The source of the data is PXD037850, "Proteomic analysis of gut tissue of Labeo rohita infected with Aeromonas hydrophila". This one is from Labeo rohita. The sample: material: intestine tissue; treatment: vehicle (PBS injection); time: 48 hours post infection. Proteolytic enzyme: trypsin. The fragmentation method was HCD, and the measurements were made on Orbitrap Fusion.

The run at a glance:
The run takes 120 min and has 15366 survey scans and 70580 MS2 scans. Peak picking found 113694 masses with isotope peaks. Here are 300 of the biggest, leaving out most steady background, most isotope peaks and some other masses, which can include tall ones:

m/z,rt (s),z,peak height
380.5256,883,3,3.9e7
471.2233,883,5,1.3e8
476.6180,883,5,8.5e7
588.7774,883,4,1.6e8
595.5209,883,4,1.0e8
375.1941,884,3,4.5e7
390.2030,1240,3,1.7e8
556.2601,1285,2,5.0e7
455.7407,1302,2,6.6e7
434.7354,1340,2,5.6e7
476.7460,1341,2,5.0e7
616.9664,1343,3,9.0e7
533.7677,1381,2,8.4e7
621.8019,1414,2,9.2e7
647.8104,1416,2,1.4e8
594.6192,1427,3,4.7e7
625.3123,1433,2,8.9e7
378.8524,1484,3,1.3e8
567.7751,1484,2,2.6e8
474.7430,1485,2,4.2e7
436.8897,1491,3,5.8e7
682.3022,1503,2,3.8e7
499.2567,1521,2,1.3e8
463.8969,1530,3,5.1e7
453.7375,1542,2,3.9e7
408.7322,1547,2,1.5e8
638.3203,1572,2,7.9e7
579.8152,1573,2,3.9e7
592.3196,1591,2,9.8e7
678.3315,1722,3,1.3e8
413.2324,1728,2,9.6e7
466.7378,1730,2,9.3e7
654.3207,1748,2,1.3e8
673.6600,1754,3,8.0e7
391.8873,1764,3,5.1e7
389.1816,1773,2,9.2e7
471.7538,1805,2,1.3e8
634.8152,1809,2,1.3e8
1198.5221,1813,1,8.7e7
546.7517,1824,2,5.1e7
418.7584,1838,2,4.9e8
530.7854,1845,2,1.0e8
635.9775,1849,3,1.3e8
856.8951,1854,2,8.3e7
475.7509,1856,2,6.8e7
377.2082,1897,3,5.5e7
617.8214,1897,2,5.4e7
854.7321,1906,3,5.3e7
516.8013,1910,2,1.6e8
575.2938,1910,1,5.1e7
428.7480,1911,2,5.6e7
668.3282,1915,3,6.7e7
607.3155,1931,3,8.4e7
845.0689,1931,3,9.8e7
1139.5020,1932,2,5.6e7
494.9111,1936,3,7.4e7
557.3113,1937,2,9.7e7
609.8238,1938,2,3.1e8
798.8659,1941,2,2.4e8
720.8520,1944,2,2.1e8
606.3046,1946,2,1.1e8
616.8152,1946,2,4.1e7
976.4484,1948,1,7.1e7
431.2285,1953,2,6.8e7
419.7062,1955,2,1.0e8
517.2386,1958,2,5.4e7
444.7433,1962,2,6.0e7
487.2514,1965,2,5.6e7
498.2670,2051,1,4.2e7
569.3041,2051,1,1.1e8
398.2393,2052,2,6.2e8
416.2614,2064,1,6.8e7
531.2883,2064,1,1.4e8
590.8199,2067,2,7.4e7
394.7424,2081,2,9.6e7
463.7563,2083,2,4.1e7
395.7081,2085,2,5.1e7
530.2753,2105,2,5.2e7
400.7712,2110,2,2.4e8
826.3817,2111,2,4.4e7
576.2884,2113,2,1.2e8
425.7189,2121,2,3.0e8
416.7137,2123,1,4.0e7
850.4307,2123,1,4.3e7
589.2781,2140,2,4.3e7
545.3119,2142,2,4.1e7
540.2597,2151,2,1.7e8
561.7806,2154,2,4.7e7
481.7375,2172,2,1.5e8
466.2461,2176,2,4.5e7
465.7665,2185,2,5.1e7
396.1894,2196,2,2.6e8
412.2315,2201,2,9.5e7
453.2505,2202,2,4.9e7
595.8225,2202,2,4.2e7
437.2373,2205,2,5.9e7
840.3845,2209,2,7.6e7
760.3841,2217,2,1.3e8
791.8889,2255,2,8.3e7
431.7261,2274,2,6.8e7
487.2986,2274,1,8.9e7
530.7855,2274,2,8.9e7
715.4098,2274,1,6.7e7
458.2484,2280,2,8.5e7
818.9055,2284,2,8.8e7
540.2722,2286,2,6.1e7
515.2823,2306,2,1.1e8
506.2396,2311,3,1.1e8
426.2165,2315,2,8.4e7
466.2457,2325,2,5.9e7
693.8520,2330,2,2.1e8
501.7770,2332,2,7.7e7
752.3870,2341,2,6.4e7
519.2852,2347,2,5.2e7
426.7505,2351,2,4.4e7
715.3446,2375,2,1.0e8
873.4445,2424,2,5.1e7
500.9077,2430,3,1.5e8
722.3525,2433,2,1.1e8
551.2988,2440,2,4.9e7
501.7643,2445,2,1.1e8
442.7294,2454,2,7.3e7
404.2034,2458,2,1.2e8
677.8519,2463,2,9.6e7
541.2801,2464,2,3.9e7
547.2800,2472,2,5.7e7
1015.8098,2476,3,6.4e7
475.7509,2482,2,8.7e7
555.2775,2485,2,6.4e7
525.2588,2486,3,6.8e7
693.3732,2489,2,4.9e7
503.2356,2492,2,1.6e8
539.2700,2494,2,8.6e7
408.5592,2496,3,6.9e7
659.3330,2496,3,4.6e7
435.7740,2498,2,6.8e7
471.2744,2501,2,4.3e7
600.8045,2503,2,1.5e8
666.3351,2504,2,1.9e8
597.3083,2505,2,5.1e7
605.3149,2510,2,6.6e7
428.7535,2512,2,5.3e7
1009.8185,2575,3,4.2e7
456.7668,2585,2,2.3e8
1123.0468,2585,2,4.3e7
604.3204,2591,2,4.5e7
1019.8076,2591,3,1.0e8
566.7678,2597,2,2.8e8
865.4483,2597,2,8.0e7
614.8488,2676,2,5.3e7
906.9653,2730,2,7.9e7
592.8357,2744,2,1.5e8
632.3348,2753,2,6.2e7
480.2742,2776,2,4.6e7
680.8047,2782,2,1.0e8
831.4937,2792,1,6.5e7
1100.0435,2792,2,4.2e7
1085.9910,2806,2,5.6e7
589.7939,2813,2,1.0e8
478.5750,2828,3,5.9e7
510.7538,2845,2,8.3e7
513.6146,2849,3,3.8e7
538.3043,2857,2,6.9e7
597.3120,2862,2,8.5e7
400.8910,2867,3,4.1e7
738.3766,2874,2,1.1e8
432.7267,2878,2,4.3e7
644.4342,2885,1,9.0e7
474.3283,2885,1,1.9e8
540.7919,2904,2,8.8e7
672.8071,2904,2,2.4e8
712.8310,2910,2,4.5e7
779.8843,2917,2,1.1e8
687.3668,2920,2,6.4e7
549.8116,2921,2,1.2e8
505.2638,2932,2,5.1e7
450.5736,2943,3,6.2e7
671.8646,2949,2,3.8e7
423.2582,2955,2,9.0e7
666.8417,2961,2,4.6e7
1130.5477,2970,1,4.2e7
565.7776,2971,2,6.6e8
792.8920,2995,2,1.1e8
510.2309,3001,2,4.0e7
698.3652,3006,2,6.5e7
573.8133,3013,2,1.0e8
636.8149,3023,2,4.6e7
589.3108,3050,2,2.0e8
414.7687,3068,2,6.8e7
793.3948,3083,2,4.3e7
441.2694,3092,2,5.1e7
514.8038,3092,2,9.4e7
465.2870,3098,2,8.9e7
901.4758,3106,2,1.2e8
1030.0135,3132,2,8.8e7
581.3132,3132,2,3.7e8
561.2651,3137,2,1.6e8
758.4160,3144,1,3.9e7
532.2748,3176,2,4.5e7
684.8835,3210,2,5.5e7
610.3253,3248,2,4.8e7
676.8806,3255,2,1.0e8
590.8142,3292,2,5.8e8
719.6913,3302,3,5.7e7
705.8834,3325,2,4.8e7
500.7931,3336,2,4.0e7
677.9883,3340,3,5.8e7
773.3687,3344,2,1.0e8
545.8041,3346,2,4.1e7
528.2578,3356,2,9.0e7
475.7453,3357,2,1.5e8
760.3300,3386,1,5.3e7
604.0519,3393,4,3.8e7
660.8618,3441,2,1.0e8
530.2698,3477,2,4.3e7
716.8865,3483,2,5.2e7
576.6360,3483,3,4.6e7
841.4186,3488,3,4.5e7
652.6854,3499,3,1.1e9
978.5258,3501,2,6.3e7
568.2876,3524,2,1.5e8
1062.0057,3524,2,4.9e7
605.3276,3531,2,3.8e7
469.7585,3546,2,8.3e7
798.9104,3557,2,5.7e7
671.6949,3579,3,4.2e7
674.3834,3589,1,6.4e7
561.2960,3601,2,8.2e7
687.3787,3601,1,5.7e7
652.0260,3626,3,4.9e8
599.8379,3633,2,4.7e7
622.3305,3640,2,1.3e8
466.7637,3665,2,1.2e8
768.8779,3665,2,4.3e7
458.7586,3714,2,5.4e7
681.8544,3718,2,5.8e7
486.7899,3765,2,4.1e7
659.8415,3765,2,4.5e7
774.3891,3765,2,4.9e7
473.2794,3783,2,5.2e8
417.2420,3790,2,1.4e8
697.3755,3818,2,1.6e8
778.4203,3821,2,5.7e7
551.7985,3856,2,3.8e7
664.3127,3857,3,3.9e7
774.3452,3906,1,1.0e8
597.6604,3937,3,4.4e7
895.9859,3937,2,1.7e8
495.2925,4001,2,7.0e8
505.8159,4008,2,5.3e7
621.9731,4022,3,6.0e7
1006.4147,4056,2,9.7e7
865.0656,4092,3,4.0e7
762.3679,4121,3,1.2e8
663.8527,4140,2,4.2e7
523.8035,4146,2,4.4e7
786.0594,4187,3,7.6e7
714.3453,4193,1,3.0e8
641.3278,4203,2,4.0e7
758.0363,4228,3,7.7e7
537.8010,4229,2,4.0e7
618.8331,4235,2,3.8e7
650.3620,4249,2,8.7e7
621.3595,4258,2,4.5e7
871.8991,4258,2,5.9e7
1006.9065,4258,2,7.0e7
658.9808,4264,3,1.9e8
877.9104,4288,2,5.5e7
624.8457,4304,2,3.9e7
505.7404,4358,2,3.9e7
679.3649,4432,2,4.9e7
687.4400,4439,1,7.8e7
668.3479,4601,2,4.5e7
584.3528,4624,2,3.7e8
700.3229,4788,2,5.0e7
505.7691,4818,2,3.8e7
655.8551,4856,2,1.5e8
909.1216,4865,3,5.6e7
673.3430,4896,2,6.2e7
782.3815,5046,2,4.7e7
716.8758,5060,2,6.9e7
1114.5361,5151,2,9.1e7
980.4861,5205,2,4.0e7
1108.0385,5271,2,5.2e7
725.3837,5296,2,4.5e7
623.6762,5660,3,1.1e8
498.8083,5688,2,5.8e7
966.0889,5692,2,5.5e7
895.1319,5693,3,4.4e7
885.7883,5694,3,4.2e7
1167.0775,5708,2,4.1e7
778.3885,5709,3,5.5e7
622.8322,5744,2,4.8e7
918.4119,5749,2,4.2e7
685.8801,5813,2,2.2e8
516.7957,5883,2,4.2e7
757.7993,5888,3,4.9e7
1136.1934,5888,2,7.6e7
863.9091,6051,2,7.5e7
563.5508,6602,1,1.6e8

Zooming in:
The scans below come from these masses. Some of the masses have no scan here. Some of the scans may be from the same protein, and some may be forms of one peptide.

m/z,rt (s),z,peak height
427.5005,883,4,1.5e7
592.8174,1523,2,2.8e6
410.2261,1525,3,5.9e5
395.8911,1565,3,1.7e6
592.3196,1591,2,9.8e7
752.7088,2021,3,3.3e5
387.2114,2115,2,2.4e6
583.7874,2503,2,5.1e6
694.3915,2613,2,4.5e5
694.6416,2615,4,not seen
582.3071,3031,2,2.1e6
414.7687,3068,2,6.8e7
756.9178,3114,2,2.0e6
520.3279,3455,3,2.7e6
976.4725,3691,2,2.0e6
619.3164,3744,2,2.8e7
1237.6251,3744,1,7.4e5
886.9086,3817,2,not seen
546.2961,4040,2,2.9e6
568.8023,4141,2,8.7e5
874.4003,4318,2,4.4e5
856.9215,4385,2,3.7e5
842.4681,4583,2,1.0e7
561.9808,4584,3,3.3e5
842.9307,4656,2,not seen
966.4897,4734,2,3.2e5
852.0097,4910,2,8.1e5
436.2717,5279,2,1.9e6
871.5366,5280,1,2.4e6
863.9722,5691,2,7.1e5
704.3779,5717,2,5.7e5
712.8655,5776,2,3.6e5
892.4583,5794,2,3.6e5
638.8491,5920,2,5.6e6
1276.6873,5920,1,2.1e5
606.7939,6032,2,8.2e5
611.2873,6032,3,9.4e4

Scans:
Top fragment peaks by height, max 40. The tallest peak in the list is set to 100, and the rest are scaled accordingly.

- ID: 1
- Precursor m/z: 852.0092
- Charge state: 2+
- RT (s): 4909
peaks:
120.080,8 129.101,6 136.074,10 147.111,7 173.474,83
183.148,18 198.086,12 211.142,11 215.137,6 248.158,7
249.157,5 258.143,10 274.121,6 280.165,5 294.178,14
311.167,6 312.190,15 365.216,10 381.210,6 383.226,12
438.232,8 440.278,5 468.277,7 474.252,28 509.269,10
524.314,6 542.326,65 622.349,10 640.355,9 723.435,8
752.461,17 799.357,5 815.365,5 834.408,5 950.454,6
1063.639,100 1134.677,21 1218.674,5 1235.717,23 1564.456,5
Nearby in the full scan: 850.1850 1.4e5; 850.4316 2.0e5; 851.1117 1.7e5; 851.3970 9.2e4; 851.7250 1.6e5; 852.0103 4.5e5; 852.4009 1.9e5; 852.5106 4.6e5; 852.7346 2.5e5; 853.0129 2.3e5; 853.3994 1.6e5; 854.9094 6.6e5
Leading candidate: LGSPITAPLTPIPGLQK - good
From: PDZ and LIM domain protein 4 (ROHU_019075, A0A498N9T2)
What each peak is: {"1063.639": "y10", "542.326": "y5", "1235.717": "y12", "1134.677": "y11", "183.148": "internal PI-CO", "752.461": "y7", "312.190": "internal PIT", "294.178": "internal PIT-H2O", "383.226": "internal PITA", "211.142": "internal PI", "365.216": "internal PIPG", "622.349": "b7-H2O", "258.143": "b3", "640.355": "b7", "723.435": "y14++", "468.277": "b5", "147.111": "y1", "215.137": "internal IT", "129.101": "y1-H2O"}

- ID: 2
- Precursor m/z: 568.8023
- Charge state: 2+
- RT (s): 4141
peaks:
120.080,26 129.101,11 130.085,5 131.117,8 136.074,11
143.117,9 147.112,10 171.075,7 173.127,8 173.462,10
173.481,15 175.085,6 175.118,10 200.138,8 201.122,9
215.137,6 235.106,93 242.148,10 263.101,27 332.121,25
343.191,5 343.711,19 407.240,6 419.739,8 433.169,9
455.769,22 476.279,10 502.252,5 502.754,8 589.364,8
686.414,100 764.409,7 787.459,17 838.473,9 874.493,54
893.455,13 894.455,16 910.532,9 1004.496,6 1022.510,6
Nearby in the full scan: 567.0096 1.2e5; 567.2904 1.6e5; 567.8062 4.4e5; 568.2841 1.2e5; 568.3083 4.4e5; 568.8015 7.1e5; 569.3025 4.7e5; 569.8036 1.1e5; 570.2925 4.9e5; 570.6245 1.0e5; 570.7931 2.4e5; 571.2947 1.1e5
Leading candidate: DFSTPLTISR - firm
From: PDZ and LIM domain protein 4 (ROHU_019075, A0A498N9T2)
What each peak is: {"686.414": "y6", "235.106": "a2", "874.493": "y8", "263.101": "b2", "120.080": "immonium F", "332.121": "b3-H2O", "343.711": "y6++", "787.459": "y7", "476.279": "y4", "175.118": "y1", "433.169": "b4-H2O", "201.122": "internal IS", "589.364": "y5", "173.127": "internal IS-CO", "215.137": "internal LT"}

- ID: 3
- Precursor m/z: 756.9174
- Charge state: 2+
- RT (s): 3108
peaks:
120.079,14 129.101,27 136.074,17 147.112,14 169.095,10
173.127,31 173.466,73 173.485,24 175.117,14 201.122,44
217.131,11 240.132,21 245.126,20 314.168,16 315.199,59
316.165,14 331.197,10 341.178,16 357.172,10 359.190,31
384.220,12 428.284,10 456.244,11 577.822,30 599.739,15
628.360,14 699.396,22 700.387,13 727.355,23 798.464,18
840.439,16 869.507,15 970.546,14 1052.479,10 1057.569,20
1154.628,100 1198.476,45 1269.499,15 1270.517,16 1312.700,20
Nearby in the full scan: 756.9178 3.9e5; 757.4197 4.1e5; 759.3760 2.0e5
Leading candidate: VTGTPSTAVAAEIPAK - firm
From: LYRIC-like isoform X2 (ROHU_000694, A0A498MZF4)
What each peak is: {"1154.628": "y12", "315.199": "y3", "201.122": "b2", "359.190": "b4", "173.127": "a2", "577.822": "y12++", "129.101": "y1-H2O", "699.396": "y7", "240.132": "b3-H2O", "1057.569": "y11", "1312.700": "y14", "798.464": "y8", "314.168": "internal AEI", "341.178": "b4-H2O", "869.507": "y9", "147.112": "y1", "970.546": "y10", "628.360": "y6", "456.244": "b5", "169.095": "internal PA", "428.284": "y4", "357.172": "internal TGTP", "331.197": "a4"}

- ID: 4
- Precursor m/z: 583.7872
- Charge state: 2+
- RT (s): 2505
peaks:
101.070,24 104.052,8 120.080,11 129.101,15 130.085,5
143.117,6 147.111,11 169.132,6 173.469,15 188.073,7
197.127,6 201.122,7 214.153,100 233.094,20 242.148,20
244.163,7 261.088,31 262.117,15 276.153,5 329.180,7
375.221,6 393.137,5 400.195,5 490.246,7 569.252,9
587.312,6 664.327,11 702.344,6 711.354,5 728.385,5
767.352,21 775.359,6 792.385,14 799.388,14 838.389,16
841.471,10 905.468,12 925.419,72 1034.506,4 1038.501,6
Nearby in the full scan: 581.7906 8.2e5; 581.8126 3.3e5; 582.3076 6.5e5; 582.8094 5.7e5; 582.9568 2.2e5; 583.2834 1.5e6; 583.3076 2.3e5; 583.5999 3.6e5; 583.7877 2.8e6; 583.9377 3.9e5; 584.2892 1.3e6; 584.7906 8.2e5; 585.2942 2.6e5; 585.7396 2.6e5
Leading candidate: MEIQEM(+15.99)QLK with an M+1 precursor - good
From: SH2 domain-containing protein (H4Q32_000458, A0ABQ8LIQ3)
What each peak is: {"261.088": "b2", "101.070": "immonium Q", "233.094": "a2", "129.101": "y1-H2O", "792.385": "y6", "905.468": "y7", "147.111": "y1", "664.327": "y5", "841.471": "y7-CH4SO", "104.052": "immonium M", "775.359": "y6-NH3", "130.085": "y1-NH3", "728.385": "y6-CH4SO", "1034.506": "y8"}

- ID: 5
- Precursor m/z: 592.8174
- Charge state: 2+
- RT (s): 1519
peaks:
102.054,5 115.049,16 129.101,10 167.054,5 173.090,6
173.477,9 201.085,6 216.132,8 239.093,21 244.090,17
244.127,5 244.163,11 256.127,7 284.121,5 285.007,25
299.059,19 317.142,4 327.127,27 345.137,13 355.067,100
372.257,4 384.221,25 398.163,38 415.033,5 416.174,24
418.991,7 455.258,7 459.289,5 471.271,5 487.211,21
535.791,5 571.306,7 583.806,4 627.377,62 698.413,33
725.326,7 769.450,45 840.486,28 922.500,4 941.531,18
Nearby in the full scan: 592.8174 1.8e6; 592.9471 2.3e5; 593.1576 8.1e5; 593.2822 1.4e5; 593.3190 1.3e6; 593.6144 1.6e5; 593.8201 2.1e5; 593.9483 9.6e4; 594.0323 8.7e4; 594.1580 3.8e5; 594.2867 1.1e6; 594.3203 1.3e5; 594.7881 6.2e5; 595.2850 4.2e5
Leading candidate: (+43.01)-AETAAAPASKPK - good
From: Histone-like protein (ROHU_032351, A0A498LH16)
What each peak is: {"627.377": "y6", "769.450": "y8", "398.163": "b4-H2O", "698.413": "y7", "840.486": "y9", "327.127": "b3-H2O", "384.221": "internal PASK", "416.174": "b4", "487.211": "b5", "941.531": "y10", "244.090": "b2", "115.049": "b1", "345.137": "b3", "244.163": "y2", "129.101": "y1-H2O", "216.132": "internal SK", "256.127": "internal PAS", "173.090": "internal TA", "102.054": "immonium E", "459.289": "y4", "535.791": "y11++", "471.271": "y10++", "244.127": "internal TAA", "317.142": "a3", "583.806": "parent-H2O++", "372.257": "y3"}

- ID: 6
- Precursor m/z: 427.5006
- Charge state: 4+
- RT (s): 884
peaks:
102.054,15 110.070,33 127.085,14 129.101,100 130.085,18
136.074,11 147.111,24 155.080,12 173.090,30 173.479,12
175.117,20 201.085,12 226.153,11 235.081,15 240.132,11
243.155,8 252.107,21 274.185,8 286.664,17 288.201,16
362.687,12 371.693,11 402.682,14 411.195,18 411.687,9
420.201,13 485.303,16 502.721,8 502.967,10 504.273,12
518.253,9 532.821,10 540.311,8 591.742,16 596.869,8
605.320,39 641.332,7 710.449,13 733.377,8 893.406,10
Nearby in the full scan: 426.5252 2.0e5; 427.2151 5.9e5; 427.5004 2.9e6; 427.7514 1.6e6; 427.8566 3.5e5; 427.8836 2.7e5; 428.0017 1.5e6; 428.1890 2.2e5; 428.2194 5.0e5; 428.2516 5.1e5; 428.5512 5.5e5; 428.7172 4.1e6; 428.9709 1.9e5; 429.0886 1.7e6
Leading candidate: AEDAKKPEKPKPAAVK - good
From: Histone-like protein (ROHU_032351, A0A498LH16)
What each peak is: {"129.101": "y1-H2O", "173.090": "a2", "147.111": "y1", "130.085": "y1-NH3", "485.303": "y5", "102.054": "immonium E", "710.449": "y7", "201.085": "b2", "240.132": "internal PAA", "532.821": "y10++", "502.967": "y14+++", "596.869": "y11++", "243.155": "y5++"}

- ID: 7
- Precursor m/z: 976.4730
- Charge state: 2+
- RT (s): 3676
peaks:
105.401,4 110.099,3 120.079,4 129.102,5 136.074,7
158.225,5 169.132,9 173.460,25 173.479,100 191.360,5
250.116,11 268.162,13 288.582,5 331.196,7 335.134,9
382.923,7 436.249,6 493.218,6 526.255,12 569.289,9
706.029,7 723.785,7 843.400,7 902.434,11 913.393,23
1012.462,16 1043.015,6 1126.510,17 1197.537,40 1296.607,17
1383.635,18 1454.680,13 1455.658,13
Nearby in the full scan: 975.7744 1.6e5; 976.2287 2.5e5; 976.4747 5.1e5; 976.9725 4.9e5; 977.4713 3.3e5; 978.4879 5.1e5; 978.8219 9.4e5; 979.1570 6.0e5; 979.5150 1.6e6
Leading candidate: VSDPVASVANVSNADYSTR - good
From: Erythrocyte band 7 integral membrane-like protein (ROHU_012118, A0A498LMQ4)
What each peak is: {"1197.537": "y11", "913.393": "y8", "1383.635": "y13", "1126.510": "y10", "1296.607": "y12", "1012.462": "y9", "1454.680": "y14", "268.162": "internal PVA", "526.255": "y4", "569.289": "b6", "136.074": "immonium Y"}

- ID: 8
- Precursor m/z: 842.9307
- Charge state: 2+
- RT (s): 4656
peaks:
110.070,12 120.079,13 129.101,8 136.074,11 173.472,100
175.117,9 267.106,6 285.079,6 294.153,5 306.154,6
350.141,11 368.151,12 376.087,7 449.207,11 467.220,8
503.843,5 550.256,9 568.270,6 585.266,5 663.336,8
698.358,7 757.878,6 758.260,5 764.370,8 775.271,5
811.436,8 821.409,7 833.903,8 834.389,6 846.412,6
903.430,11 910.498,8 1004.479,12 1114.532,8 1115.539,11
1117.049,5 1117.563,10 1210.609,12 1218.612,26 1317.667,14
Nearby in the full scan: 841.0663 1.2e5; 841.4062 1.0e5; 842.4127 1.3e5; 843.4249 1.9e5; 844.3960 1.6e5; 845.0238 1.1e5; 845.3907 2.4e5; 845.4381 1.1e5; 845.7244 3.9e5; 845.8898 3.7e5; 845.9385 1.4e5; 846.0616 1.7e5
Leading candidate: (+42.01)-SHTVTLTGPSPWGFR - good
From: PDZ and LIM domain protein 4 (ROHU_019075, A0A498N9T2)
What each peak is: {"1218.612": "y11", "1317.667": "y12", "120.079": "immonium F", "1004.479": "y9", "110.070": "immonium H", "368.151": "b3", "903.430": "y8", "449.207": "b4-H2O", "350.141": "b3-H2O", "1117.563": "y10", "550.256": "b5-H2O", "175.117": "y1", "663.336": "b6-H2O", "764.370": "b7-H2O", "833.903": "parent-H2O++", "467.220": "b4", "821.409": "b8-H2O", "846.412": "y7", "568.270": "b5", "834.389": "parent-NH3++", "267.106": "b2"}

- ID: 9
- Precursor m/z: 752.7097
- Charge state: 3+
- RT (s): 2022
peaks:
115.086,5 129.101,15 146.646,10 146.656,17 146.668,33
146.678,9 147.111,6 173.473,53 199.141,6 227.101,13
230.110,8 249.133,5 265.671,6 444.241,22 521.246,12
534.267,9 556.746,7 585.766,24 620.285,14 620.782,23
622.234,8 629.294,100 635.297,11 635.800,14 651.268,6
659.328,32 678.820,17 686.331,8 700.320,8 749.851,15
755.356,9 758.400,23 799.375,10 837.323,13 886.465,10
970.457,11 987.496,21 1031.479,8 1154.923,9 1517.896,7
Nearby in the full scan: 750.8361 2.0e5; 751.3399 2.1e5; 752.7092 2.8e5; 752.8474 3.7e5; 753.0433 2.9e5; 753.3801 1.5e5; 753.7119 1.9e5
Leading candidate: KRPEEDGSAAEVTQVGSAPAEK - good
From: LYRIC-like isoform X2 (ROHU_000694, A0A498MZF4)
What each peak is: {"659.328": "y7", "585.766": "b11++", "758.400": "y8", "444.241": "y4", "987.496": "y10", "749.851": "b14++", "129.101": "y1-H2O", "635.800": "b12++ isotope", "521.246": "b10++", "970.457": "b9", "635.297": "b12++", "886.465": "y9", "799.375": "b15++", "755.356": "b6", "230.110": "internal SAA", "147.111": "y1", "249.133": "y5-H2O++"}

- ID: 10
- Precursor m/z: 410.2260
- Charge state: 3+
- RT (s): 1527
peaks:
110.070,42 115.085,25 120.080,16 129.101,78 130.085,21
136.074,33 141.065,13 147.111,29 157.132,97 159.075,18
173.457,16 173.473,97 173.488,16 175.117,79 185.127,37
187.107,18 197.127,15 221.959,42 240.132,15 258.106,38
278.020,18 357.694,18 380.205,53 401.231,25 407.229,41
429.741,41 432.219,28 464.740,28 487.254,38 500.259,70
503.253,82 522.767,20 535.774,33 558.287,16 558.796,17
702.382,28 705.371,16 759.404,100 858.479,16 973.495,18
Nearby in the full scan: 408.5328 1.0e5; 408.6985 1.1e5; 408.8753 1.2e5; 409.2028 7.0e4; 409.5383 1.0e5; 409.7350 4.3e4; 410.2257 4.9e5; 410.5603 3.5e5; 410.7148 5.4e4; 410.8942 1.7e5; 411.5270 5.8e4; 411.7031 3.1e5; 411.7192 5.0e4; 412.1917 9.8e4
Leading candidate: no reliable match

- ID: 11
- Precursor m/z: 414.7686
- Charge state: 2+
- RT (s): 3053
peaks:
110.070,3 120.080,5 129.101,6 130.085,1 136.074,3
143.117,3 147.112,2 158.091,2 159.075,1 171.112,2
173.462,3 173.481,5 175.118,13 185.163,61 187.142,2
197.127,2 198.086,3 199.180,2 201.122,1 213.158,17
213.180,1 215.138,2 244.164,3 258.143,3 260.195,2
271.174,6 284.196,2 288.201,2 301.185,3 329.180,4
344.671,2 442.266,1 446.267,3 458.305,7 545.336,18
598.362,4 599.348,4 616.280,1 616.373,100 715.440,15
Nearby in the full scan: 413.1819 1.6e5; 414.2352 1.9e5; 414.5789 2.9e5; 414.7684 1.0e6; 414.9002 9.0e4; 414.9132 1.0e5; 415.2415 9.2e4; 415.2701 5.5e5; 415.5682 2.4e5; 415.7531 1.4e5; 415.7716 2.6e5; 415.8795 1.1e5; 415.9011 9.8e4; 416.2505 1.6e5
Leading candidate: LVASGLLR - firm
From: Histone-like protein (ROHU_032351, A0A498LH16)
What each peak is: {"616.373": "y6", "185.163": "a2", "545.336": "y5", "213.158": "b2", "715.440": "y7", "175.118": "y1", "458.305": "y4", "271.174": "y2-NH3", "599.348": "y6-NH3", "598.362": "y6-H2O", "329.180": "internal ASGL", "143.117": "internal VA-CO", "258.143": "internal VAS", "158.091": "y1-NH3", "288.201": "y2", "284.196": "b3", "171.112": "internal VA", "159.075": "internal AS"}

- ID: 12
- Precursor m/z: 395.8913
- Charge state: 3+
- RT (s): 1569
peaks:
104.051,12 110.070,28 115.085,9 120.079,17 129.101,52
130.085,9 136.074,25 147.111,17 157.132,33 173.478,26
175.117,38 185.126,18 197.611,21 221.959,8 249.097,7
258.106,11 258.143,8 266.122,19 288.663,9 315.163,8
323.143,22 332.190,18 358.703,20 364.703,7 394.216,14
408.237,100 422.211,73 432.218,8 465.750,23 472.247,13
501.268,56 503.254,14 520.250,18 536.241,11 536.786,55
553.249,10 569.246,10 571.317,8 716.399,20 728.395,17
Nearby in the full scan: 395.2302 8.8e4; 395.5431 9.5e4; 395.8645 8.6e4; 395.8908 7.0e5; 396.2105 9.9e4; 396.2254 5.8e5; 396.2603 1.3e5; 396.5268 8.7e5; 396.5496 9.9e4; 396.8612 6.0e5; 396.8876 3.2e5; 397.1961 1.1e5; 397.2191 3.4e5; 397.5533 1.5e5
Leading candidate: LAADVGKGVAER - firm
From: a variant or close relative of ADP ATP translocase 2 (ROHU_032332, A0A498LHT6)
What each peak is: {"408.237": "y8++", "501.268": "y10++", "536.786": "y11++", "175.117": "y1", "157.132": "a2", "465.750": "y9++", "358.703": "y7++", "716.399": "y7", "185.126": "b2", "258.106": "internal AAD"}

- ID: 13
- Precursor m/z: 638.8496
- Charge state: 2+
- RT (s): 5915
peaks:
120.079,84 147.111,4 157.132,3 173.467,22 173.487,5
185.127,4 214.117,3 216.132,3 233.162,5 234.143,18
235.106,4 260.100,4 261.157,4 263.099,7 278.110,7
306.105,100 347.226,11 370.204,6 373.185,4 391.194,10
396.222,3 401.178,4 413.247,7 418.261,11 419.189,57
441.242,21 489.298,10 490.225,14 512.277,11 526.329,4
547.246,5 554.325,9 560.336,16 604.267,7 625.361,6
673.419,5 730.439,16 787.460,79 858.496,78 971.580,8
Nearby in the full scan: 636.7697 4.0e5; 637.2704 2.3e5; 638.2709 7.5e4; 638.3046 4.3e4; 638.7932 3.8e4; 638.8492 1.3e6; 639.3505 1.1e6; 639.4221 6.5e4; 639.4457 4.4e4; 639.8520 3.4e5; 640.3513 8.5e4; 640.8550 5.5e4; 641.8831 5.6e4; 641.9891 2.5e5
Leading candidate: (+43.01)-DFLAGGIAAAISK - good
From: ADP ATP translocase 2 (ROHU_032332, A0A498LHT6)
What each peak is: {"306.105": "b2", "120.079": "immonium F", "787.460": "y9", "858.496": "y10", "419.189": "b3", "234.143": "y2", "560.336": "y6", "730.439": "y8", "490.225": "b4", "418.261": "y4", "347.226": "y3", "391.194": "a3", "489.298": "y5", "971.580": "y11", "278.110": "a2", "604.267": "b6", "233.162": "internal FL-CO", "547.246": "b5", "673.419": "y7", "401.178": "b3-H2O", "261.157": "internal FL", "147.111": "y1", "185.127": "internal LA", "157.132": "internal LA-CO", "216.132": "y2-H2O", "214.117": "internal AAA"}

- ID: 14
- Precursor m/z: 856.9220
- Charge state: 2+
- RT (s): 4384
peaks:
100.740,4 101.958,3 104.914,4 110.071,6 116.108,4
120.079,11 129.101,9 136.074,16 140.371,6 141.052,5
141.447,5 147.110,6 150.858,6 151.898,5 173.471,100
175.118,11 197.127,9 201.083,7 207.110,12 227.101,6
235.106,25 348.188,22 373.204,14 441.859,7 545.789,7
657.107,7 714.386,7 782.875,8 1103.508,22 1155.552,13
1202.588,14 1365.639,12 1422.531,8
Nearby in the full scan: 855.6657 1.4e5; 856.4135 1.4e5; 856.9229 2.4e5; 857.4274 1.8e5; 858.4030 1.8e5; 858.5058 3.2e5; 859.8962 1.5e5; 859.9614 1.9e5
Leading candidate: SFIYVSEDALTNPEK - good
From: Protein FAM172A isoform X1 (ROHU_024393, A0A498MRS8)
What each peak is: {"235.106": "b2", "348.188": "b3", "1103.508": "y10", "136.074": "immonium Y", "373.204": "y3", "1202.588": "y11", "207.110": "a2", "1365.639": "y12", "120.079": "immonium F", "129.101": "y1-H2O", "147.110": "y1"}

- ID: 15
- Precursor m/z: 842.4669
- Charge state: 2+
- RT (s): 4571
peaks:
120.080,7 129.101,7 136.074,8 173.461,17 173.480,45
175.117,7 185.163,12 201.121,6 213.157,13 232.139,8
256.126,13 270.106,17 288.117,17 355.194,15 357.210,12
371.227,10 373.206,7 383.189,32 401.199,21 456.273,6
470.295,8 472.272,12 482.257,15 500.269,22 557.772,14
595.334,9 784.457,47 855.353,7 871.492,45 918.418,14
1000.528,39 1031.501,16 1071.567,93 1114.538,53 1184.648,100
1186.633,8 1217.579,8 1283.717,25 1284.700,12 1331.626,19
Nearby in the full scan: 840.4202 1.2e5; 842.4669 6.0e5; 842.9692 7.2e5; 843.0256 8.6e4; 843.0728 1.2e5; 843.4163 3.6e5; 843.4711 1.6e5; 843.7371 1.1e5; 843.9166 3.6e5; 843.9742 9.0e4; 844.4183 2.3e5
Leading candidate: EASLVIAESPSALQLR - firm
From: Erythrocyte band 7 integral membrane-like protein (ROHU_012118, A0A498LMQ4)
What each peak is: {"1184.648": "y11", "1071.567": "y10", "784.457": "y7", "871.492": "y8", "1000.528": "y9", "383.189": "b4-H2O", "1283.717": "y12", "500.269": "b5", "401.199": "b4", "270.106": "b3-H2O", "288.117": "b3", "482.257": "b5-H2O", "213.157": "internal LV", "185.163": "internal LV-CO", "472.272": "a5", "371.227": "internal ASLV", "595.334": "b6-H2O", "373.206": "a4", "175.117": "y1", "201.121": "internal SL"}
Probably mixed in: SPAVNWINNLETDGR (2+, m/z 843.42): y2 232.139, b3 256.126, b4 355.194, y8 918.418, y9 1031.501, y10 1217.579, y11 1331.626

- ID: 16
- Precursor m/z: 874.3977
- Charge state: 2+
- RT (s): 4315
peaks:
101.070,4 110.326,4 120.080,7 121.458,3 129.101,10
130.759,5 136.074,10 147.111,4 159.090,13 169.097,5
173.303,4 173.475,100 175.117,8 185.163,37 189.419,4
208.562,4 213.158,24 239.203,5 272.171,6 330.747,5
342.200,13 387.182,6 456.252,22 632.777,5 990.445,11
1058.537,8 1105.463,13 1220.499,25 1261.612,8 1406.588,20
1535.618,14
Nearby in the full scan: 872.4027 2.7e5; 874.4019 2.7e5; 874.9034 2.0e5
Leading candidate: VIEWDDDGFNTPSPR - firm
From: a variant or close relative of SLAM family member 7-like isoform X1 (ROHU_015132, A0A498NQJ5)
What each peak is: {"185.163": "a2", "1220.499": "y11", "213.158": "b2", "456.252": "y4", "1406.588": "y12", "1535.618": "y13", "342.200": "b3", "159.090": "immonium W", "1105.463": "y10", "990.445": "y9", "175.117": "y1", "120.080": "immonium F", "272.171": "y2"}

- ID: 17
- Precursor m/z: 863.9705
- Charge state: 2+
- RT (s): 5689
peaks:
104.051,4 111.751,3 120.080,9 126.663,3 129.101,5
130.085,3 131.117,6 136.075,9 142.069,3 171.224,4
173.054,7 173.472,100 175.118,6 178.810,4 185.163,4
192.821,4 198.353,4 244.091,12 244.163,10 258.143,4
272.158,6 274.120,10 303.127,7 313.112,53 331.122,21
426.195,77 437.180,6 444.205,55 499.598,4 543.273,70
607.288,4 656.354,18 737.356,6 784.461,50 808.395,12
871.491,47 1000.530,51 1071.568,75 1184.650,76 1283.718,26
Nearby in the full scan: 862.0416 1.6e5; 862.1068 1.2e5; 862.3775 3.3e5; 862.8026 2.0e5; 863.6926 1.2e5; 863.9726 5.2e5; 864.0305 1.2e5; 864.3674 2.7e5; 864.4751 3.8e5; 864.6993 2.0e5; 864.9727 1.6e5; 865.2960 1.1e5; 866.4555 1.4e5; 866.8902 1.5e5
Compared with scan 15, this peptide measures about 43.01 Da heavier. Recurring here: scan 15's y1, y7, y8, y9, y10, y11 and y12. Moved by the same mass: scan 15's b3 to 331.122, b4 to 444.205, b5 to 543.273.
Leading candidate: (+43.01)-EASLVIAESPSALQLR - good
From: Erythrocyte band 7 integral membrane-like protein (ROHU_012118, A0A498LMQ4)
What each peak is: {"426.195": "b4-H2O", "1184.650": "y11", "1071.568": "y10", "543.273": "b5", "444.205": "b4", "313.112": "b3-H2O", "1000.530": "y9", "784.461": "y7", "871.491": "y8", "1283.718": "y12", "331.122": "b3", "656.354": "b6", "244.091": "b2", "173.054": "b1", "303.127": "a3", "175.118": "y1", "272.158": "internal ASL"}

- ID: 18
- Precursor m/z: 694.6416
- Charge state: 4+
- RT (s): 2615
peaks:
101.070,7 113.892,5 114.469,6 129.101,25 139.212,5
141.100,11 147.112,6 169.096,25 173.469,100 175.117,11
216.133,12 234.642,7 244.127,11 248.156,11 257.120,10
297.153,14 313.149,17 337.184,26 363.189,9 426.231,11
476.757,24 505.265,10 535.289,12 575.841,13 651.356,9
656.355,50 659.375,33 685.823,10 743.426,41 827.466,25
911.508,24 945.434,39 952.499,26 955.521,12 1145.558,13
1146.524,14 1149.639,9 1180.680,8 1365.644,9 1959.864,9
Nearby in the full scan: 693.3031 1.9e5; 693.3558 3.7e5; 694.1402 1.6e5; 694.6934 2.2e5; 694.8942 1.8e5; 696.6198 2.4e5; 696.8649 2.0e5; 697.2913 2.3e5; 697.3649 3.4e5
Leading candidate: KKPPPPPAPAPAPAPAPAPAPAQPPVDTK with an M+2 precursor - good
From: LYRIC-like isoform X2 (ROHU_000694, A0A498MZF4)
What each peak is: {"656.355": "y6", "743.426": "b16++", "659.375": "b14++", "952.499": "y9", "337.184": "internal PAPA", "827.466": "b18++", "129.101": "b2++", "476.757": "y9++", "911.508": "b20++", "297.153": "internal PAQ", "248.156": "y2", "363.189": "y3", "101.070": "immonium Q", "147.112": "y1"}

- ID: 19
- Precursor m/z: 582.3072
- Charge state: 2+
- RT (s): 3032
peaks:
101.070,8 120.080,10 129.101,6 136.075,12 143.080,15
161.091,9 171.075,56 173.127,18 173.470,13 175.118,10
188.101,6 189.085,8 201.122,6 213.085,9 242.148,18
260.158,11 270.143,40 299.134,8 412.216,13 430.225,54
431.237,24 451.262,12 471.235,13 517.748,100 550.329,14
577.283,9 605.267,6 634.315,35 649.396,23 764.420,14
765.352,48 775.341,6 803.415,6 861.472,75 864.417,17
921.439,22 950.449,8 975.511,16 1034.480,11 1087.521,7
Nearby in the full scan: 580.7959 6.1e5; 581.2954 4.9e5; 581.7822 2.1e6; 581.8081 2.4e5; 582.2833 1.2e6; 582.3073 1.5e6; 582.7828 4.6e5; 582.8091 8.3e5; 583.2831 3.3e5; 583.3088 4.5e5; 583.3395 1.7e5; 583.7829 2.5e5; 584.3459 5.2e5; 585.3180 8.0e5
Leading candidate: STNPDVVYLR - firm
From: SLAM family member 7-like isoform X1 (ROHU_015132, A0A498NQJ5)
What each peak is: {"861.472": "y7", "171.075": "b2-H2O", "431.237": "y7++", "649.396": "y5", "975.511": "y8", "764.420": "y6", "550.329": "y4", "451.262": "y3", "136.075": "immonium Y", "175.118": "y1", "161.091": "a2", "189.085": "b2"}

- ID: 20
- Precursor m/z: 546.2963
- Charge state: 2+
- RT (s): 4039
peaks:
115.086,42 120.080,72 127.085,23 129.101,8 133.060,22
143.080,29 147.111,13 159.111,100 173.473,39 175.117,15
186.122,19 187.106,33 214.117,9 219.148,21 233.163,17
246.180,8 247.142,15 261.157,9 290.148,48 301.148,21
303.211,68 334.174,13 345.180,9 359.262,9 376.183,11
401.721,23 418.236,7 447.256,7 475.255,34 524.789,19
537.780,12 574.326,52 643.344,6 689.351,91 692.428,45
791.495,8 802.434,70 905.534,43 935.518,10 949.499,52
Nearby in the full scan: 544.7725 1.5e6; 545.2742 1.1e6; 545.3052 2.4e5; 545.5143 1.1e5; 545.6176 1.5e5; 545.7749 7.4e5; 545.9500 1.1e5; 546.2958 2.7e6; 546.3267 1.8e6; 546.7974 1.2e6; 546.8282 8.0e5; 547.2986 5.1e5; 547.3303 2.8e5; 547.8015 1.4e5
Leading candidate: (+43.01)-VFLDGVDKR - good
From: ADP ATP translocase 2 (ROHU_032332, A0A498LHT6)
What each peak is: {"689.351": "y6", "120.080": "immonium F", "802.434": "y7", "303.211": "y2", "574.326": "y5", "949.499": "y8", "290.148": "b2", "115.086": "a1", "475.255": "y8++", "143.080": "b1", "401.721": "y7++", "233.163": "internal FL-CO", "175.117": "y1", "537.780": "parent-NH3++", "376.183": "internal FLD", "345.180": "y6++", "261.157": "internal FL", "418.236": "y3"}

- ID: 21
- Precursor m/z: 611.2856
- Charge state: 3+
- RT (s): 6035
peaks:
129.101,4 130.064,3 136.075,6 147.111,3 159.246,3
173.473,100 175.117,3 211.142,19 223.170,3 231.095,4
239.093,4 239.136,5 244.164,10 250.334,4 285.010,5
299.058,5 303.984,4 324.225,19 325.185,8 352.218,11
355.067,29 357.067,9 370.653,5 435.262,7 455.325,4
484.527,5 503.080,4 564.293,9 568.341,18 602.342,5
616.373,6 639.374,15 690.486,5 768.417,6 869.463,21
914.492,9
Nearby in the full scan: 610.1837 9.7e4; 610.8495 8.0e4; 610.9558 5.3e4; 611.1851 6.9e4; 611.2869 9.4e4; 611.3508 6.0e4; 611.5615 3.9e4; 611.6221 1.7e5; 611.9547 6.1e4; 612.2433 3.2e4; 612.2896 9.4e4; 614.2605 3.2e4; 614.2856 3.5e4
Leading candidate: no peptide assigned

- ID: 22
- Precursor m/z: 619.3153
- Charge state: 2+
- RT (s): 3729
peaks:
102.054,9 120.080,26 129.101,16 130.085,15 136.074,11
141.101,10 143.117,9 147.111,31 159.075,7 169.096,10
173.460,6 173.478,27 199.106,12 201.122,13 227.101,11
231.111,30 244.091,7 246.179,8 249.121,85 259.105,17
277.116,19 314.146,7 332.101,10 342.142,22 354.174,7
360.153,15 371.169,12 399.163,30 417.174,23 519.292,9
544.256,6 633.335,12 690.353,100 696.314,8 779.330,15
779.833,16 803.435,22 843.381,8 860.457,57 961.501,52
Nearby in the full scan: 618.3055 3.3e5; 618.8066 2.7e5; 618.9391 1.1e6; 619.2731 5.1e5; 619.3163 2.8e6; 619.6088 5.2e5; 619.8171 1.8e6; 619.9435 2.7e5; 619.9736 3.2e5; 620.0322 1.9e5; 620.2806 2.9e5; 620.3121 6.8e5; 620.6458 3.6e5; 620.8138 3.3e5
Leading candidate: EFTGLGNC(+57.02)LVK - firm
From: ADP ATP translocase 2 (ROHU_032332, A0A498LHT6)
What each peak is: {"690.353": "y6", "249.121": "a2", "860.457": "y8", "961.501": "y9", "147.111": "y1", "120.080": "immonium F", "417.174": "b4-H2O", "803.435": "y7", "277.116": "b2", "259.105": "b2-H2O", "129.101": "y1-H2O", "130.085": "y1-NH3", "360.153": "b3-H2O", "633.335": "y5", "332.101": "internal GNC(+57.02)", "519.292": "y4", "102.054": "a1", "246.179": "y2", "159.075": "internal TG"}

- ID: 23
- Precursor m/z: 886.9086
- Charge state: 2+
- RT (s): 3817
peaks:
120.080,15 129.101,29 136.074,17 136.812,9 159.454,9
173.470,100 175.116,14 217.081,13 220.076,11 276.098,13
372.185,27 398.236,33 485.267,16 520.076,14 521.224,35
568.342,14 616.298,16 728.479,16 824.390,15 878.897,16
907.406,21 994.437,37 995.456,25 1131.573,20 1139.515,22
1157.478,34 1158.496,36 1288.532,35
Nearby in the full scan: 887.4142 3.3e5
Leading candidate: KGADIMYSGTIDC(+57.02)WR - good
From: ADP ATP translocase 2 (ROHU_032332, A0A498LHT6)
What each peak is: {"994.437": "y8", "1288.532": "y10", "521.224": "y3", "372.185": "b4", "907.406": "y7", "136.074": "immonium Y", "485.267": "b5", "175.116": "y1"}

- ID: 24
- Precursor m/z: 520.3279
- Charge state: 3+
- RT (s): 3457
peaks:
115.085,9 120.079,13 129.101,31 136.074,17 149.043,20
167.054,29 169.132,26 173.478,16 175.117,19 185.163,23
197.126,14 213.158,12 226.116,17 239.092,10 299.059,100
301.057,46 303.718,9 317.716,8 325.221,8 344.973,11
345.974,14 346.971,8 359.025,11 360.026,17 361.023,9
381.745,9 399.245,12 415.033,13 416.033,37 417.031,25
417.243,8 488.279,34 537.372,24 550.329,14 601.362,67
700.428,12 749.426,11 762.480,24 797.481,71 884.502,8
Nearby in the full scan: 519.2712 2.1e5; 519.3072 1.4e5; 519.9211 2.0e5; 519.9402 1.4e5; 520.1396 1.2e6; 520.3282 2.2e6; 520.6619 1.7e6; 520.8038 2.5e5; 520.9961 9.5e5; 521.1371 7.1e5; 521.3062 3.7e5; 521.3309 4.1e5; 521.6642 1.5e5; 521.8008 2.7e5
Leading candidate: VLKPVPQPVIAIER - firm
From: SLAM family member 7-like isoform X1 (ROHU_015132, A0A498NQJ5)
What each peak is: {"797.481": "y7", "601.362": "y5", "488.279": "y4", "762.480": "b7", "537.372": "b5", "185.163": "a2", "175.117": "y1", "213.158": "b2", "399.245": "y7++", "700.428": "y6", "381.745": "b7++", "317.716": "b6++", "417.243": "y3", "325.221": "internal KPV"}

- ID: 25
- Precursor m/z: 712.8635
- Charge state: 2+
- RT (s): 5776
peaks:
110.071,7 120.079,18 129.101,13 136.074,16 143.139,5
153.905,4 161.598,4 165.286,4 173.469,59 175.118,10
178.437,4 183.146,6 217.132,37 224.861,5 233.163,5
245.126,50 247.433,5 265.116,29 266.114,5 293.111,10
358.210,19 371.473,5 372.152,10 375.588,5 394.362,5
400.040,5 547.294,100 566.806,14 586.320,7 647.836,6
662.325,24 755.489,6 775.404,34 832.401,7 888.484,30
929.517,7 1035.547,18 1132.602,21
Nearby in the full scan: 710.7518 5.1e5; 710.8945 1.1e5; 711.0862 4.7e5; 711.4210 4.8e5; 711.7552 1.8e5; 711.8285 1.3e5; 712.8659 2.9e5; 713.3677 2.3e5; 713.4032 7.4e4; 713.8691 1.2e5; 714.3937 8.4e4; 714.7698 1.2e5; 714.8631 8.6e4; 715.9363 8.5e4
Leading candidate: EYPFILDPFQR - firm
From: Exosome RNA helicase MTR4 (H4Q32_022615, A0ABQ8MAV2)
What each peak is: {"547.294": "y4", "245.126": "internal PF", "217.132": "internal PF-CO", "775.404": "y6", "888.484": "y7", "265.116": "a2", "662.325": "y5", "1132.602": "y9", "358.210": "internal PFI", "1035.547": "y8", "120.079": "immonium F", "136.074": "immonium Y", "566.806": "y9++", "175.118": "y1", "293.111": "b2", "372.152": "b3-H2O", "586.320": "internal PFILD"}

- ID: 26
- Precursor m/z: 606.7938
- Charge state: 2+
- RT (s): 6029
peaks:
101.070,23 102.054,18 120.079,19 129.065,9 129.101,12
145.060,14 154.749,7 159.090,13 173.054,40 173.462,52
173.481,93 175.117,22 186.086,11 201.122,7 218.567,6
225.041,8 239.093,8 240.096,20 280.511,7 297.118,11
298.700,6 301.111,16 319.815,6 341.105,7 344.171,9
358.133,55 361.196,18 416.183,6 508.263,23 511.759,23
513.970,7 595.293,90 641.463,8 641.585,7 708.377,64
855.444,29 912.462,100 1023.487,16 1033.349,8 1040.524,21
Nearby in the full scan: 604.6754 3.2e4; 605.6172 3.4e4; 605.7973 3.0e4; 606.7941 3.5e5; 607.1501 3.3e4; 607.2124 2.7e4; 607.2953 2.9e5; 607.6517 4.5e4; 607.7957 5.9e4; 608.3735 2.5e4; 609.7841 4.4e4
Leading candidate: (+43.01)-EQGFLSFWR - good
From: ADP ATP translocase 2 (ROHU_032332, A0A498LHT6)
What each peak is: {"912.462": "y7", "595.293": "y4", "708.377": "y5", "358.133": "b3", "173.054": "b1", "855.444": "y6", "101.070": "immonium Q", "511.759": "y8-H2O++", "508.263": "y3", "175.117": "y1", "1040.524": "y8", "120.079": "immonium F", "102.054": "immonium E", "361.196": "y2", "301.111": "b2", "1023.487": "y8-NH3", "145.060": "a1", "159.090": "immonium W", "186.086": "internal QG", "344.171": "y2-NH3", "341.105": "b3-NH3", "201.122": "internal LS"}

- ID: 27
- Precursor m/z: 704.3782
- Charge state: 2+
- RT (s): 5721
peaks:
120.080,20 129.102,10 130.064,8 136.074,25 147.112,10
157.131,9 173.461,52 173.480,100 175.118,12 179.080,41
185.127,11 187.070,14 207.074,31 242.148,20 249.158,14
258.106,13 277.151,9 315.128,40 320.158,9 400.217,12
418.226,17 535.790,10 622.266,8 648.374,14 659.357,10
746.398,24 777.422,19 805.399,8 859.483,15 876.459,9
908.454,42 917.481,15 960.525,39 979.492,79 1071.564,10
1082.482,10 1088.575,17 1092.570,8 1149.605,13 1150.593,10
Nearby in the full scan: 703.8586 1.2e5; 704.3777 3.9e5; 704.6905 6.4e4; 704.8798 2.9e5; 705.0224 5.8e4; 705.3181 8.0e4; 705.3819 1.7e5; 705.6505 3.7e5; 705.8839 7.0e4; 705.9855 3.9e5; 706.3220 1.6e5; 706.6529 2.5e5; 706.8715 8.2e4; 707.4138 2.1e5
Leading candidate: (+43.01)-YLQTLNTIAAEK - good
From: Erythrocyte band 7 integral membrane-like protein (ROHU_012118, A0A498LMQ4)
What each peak is: {"179.080": "a1", "960.525": "y9", "207.074": "b1", "136.074": "immonium Y", "746.398": "y7", "1088.575": "y10", "418.226": "y4", "859.483": "y8", "400.217": "y4-H2O", "147.112": "y1", "1071.564": "y10-NH3", "535.790": "y10-H2O++", "129.102": "y1-H2O", "320.158": "b2"}

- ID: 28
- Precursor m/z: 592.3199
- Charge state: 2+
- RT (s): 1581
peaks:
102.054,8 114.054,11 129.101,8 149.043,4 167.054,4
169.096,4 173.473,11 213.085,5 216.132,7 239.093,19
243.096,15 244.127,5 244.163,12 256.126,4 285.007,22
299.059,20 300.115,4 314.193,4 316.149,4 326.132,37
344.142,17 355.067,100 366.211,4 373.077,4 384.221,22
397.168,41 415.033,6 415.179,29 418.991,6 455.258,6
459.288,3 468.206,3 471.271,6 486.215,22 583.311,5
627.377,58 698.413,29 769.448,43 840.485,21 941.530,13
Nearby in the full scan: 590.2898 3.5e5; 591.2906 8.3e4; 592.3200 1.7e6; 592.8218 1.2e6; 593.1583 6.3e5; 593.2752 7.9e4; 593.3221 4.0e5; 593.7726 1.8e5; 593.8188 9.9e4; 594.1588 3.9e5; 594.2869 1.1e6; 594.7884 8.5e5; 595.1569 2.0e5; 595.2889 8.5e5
Compared with scan 5, this peptide measures about 1.00 Da lighter. Shared peaks include that scan's y2, y4, y6, y7, y8, y9, y10 and y10++. Shifted by that mass: scan 5's b1 to 114.054, b2 to 243.096, b3 to 344.142, b4 to 415.179, b5 to 486.215.
Leading candidate: (+42.01)-AETAAAPASKPK - firm
From: Histone-like protein (ROHU_032351, A0A498LH16)
What each peak is: {"627.377": "y6", "769.448": "y8", "397.168": "b4-H2O", "326.132": "b3-H2O", "415.179": "b4", "698.413": "y7", "486.215": "b5", "384.221": "internal PASK", "840.485": "y9", "344.142": "b3", "243.096": "b2", "941.530": "y10", "244.163": "y2", "114.054": "b1", "102.054": "immonium E", "129.101": "y1-H2O", "216.132": "internal SK", "471.271": "y10++", "583.311": "parent-H2O++", "244.127": "internal TAA", "256.126": "internal PAS", "314.193": "y6++", "316.149": "a3", "169.096": "internal AP", "459.288": "y4", "468.206": "b5-H2O"}

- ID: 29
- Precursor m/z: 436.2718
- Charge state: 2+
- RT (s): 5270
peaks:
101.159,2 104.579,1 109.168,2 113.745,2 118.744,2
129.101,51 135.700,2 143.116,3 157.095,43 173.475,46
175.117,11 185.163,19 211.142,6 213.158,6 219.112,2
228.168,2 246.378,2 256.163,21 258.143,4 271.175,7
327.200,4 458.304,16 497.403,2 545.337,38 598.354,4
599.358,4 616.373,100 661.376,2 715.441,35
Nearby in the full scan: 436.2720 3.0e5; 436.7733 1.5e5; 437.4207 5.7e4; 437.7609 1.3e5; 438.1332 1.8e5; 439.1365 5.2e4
Relative to scan 11, the neutral mass is about 43.01 Da heavier. The peaks in common include that scan's y1, y4, y5, y6 and y7. Moved by the same mass: scan 11's b2 to 256.163, b3 to 327.200.
Leading candidate: (+43.01)-LVASGLLR - good
From: Histone-like protein (ROHU_032351, A0A498LH16)
What each peak is: {"616.373": "y6", "129.101": "a1", "157.095": "b1", "545.337": "y5", "715.441": "y7", "256.163": "b2", "458.304": "y4", "175.117": "y1", "271.175": "y2-NH3", "327.200": "b3", "258.143": "internal VAS", "228.168": "a2"}

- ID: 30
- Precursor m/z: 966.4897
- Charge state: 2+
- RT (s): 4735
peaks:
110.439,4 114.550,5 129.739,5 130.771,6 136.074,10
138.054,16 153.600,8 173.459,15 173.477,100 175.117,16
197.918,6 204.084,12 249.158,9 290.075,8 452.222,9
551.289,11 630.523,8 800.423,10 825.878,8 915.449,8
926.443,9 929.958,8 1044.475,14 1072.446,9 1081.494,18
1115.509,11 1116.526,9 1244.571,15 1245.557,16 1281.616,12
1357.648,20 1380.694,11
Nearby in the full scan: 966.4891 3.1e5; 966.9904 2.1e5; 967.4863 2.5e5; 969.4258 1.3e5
Leading candidate: YLQGILEAEDGGISPVDR - good
From: PDZ and LIM domain protein 4 (ROHU_019075, A0A498N9T2)
What each peak is: {"1357.648": "y13", "175.117": "y1", "1244.571": "y12", "1044.475": "y10", "1115.509": "b10-NH3", "800.423": "y8", "136.074": "immonium Y", "249.158": "a2", "915.449": "y9"}

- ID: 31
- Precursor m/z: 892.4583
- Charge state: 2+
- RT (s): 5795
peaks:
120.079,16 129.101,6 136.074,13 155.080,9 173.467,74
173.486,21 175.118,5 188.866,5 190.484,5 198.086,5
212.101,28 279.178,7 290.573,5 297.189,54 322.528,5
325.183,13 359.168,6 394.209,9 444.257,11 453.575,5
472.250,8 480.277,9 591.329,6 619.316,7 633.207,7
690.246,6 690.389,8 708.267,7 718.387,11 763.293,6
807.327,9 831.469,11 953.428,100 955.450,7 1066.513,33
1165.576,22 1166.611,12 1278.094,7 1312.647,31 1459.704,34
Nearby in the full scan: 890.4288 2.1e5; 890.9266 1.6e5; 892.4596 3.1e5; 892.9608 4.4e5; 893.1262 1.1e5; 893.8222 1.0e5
Leading candidate: GPGIFFVIPC(+57.02)TDSFVK - firm
From: Erythrocyte band 7 integral membrane-like protein (ROHU_012118, A0A498LMQ4)
What each peak is: {"953.428": "y8", "297.189": "a4", "1459.704": "y12", "1066.513": "y9", "1312.647": "y11", "212.101": "b3", "1165.576": "y10", "120.079": "immonium F", "325.183": "b4", "444.257": "a5", "718.387": "b7", "831.469": "b8", "155.080": "b2", "480.277": "y4", "394.209": "internal FFV", "472.250": "b5", "690.389": "a7", "619.316": "b6", "129.101": "y1-H2O"}

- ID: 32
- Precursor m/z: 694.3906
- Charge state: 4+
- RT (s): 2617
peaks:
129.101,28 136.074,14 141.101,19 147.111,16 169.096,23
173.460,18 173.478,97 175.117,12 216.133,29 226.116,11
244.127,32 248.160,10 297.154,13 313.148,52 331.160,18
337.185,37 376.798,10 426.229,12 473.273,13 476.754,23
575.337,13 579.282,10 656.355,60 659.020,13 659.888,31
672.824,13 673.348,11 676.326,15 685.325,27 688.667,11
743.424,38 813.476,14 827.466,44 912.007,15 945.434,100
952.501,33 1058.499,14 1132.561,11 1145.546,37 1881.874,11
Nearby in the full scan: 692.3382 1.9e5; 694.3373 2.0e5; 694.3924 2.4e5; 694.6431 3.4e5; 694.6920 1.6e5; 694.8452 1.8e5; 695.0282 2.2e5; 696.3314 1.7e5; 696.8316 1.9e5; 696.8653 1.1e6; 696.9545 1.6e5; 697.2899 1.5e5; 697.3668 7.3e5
Leading candidate: KKPPPPPAPAPAPAPAPAPAPAQPPVDTK with an M+1 precursor - good
From: LYRIC-like isoform X2 (ROHU_000694, A0A498MZF4)
What each peak is: {"656.355": "y6", "827.466": "b18++", "743.424": "b16++", "337.185": "internal PAPA", "952.501": "y9", "129.101": "b2++", "476.754": "y9++", "147.111": "y1", "297.154": "internal PAQ", "575.337": "b12++", "248.160": "y2"}

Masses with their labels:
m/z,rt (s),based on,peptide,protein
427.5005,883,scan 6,AEDAKKPEKPKPAAVK,Histone-like protein (A0A498LH16)
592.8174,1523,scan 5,(+43.01)-AETAAAPASKPK,Histone-like protein (A0A498LH16)
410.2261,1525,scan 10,unknown,-
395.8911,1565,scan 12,LAADVGKGVAER,a variant or close relative of ADP ATP translocase 2 (A0A498LHT6)
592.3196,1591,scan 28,(+42.01)-AETAAAPASKPK,Histone-like protein (A0A498LH16)
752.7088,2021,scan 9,KRPEEDGSAAEVTQVGSAPAEK,LYRIC-like isoform X2 (A0A498MZF4)
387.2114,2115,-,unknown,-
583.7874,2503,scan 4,MEIQEM(+15.99)QLK with an M+1 precursor,SH2 domain-containing protein (A0ABQ8LIQ3)
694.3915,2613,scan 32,KKPPPPPAPAPAPAPAPAPAPAQPPVDTK with an M+1 precursor,LYRIC-like isoform X2 (A0A498MZF4)
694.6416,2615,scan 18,KKPPPPPAPAPAPAPAPAPAPAQPPVDTK with an M+2 precursor,LYRIC-like isoform X2 (A0A498MZF4)
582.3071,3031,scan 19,STNPDVVYLR,SLAM family member 7-like isoform X1 (A0A498NQJ5)
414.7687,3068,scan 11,LVASGLLR,Histone-like protein (A0A498LH16)
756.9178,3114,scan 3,VTGTPSTAVAAEIPAK,LYRIC-like isoform X2 (A0A498MZF4)
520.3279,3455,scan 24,VLKPVPQPVIAIER,SLAM family member 7-like isoform X1 (A0A498NQJ5)
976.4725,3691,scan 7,VSDPVASVANVSNADYSTR,Erythrocyte band 7 integral membrane-like protein (A0A498LMQ4)
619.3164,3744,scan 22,EFTGLGNC(+57.02)LVK,ADP ATP translocase 2 (A0A498LHT6)
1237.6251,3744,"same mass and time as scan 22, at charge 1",EFTGLGNC(+57.02)LVK,ADP ATP translocase 2 (A0A498LHT6)
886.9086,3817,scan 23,KGADIMYSGTIDC(+57.02)WR,ADP ATP translocase 2 (A0A498LHT6)
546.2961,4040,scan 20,(+43.01)-VFLDGVDKR,ADP ATP translocase 2 (A0A498LHT6)
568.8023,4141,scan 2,DFSTPLTISR,PDZ and LIM domain protein 4 (A0A498N9T2)
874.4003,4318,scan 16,VIEWDDDGFNTPSPR,a variant or close relative of SLAM family member 7-like isoform X1 (A0A498NQJ5)
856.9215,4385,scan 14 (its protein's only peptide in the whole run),SFIYVSEDALTNPEK,Protein FAM172A isoform X1 (A0A498MRS8) (rests on one peptide)
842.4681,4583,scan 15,EASLVIAESPSALQLR,Erythrocyte band 7 integral membrane-like protein (A0A498LMQ4)
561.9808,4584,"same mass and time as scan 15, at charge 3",EASLVIAESPSALQLR,Erythrocyte band 7 integral membrane-like protein (A0A498LMQ4)
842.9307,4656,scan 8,(+42.01)-SHTVTLTGPSPWGFR,PDZ and LIM domain protein 4 (A0A498N9T2)
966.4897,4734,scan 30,YLQGILEAEDGGISPVDR,PDZ and LIM domain protein 4 (A0A498N9T2)
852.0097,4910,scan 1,LGSPITAPLTPIPGLQK,PDZ and LIM domain protein 4 (A0A498N9T2)
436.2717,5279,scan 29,(+43.01)-LVASGLLR,Histone-like protein (A0A498LH16)
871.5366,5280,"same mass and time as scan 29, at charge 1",(+43.01)-LVASGLLR,Histone-like protein (A0A498LH16)
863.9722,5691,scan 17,(+43.01)-EASLVIAESPSALQLR,Erythrocyte band 7 integral membrane-like protein (A0A498LMQ4)
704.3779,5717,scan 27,(+43.01)-YLQTLNTIAAEK,Erythrocyte band 7 integral membrane-like protein (A0A498LMQ4)
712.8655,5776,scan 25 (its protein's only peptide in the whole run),EYPFILDPFQR,Exosome RNA helicase MTR4 (A0ABQ8MAV2) (rests on one peptide)
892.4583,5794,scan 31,GPGIFFVIPC(+57.02)TDSFVK,Erythrocyte band 7 integral membrane-like protein (A0A498LMQ4)
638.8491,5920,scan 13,(+43.01)-DFLAGGIAAAISK,ADP ATP translocase 2 (A0A498LHT6)
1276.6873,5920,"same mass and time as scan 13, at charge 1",(+43.01)-DFLAGGIAAAISK,ADP ATP translocase 2 (A0A498LHT6)
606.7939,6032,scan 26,(+43.01)-EQGFLSFWR,ADP ATP translocase 2 (A0A498LHT6)
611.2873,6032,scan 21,unknown,-

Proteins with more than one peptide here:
- Scans 1, 2, 8 and 30: 4 peptides of PDZ and LIM domain protein 4 (ROHU_019075, A0A498N9T2). These scans cover residues 2-16, 22-31, 220-237 and 254-270 of its 349 residues.
- Scans 3, 9, 18 and 32: 3 peptides of LYRIC-like isoform X2 (ROHU_000694, A0A498MZF4). These scans cover residues 80-95, 145-173 and 441-462 of its 511 residues.
- Scans 5, 6, 11, 28 and 29: 3 peptides of Histone-like protein (ROHU_032351, A0A498LH16). These scans cover residues 11-22, 83-90 and 106-121 of its 208 residues.
- Scans 7, 15, 17, 27 and 31: 4 peptides of Erythrocyte band 7 integral membrane-like protein (ROHU_012118, A0A498LMQ4). These scans cover residues 76-91, 124-142 and 234-261 of its 280 residues.
- Scans 12, 13, 20, 22, 23 and 26: 6 peptides of ADP ATP translocase 2 (ROHU_032332, A0A498LHT6) or of its close relatives.
- Scans 16, 19 and 24: 3 peptides of SLAM family member 7-like isoform X1 (ROHU_015132, A0A498NQJ5) or of its close relatives.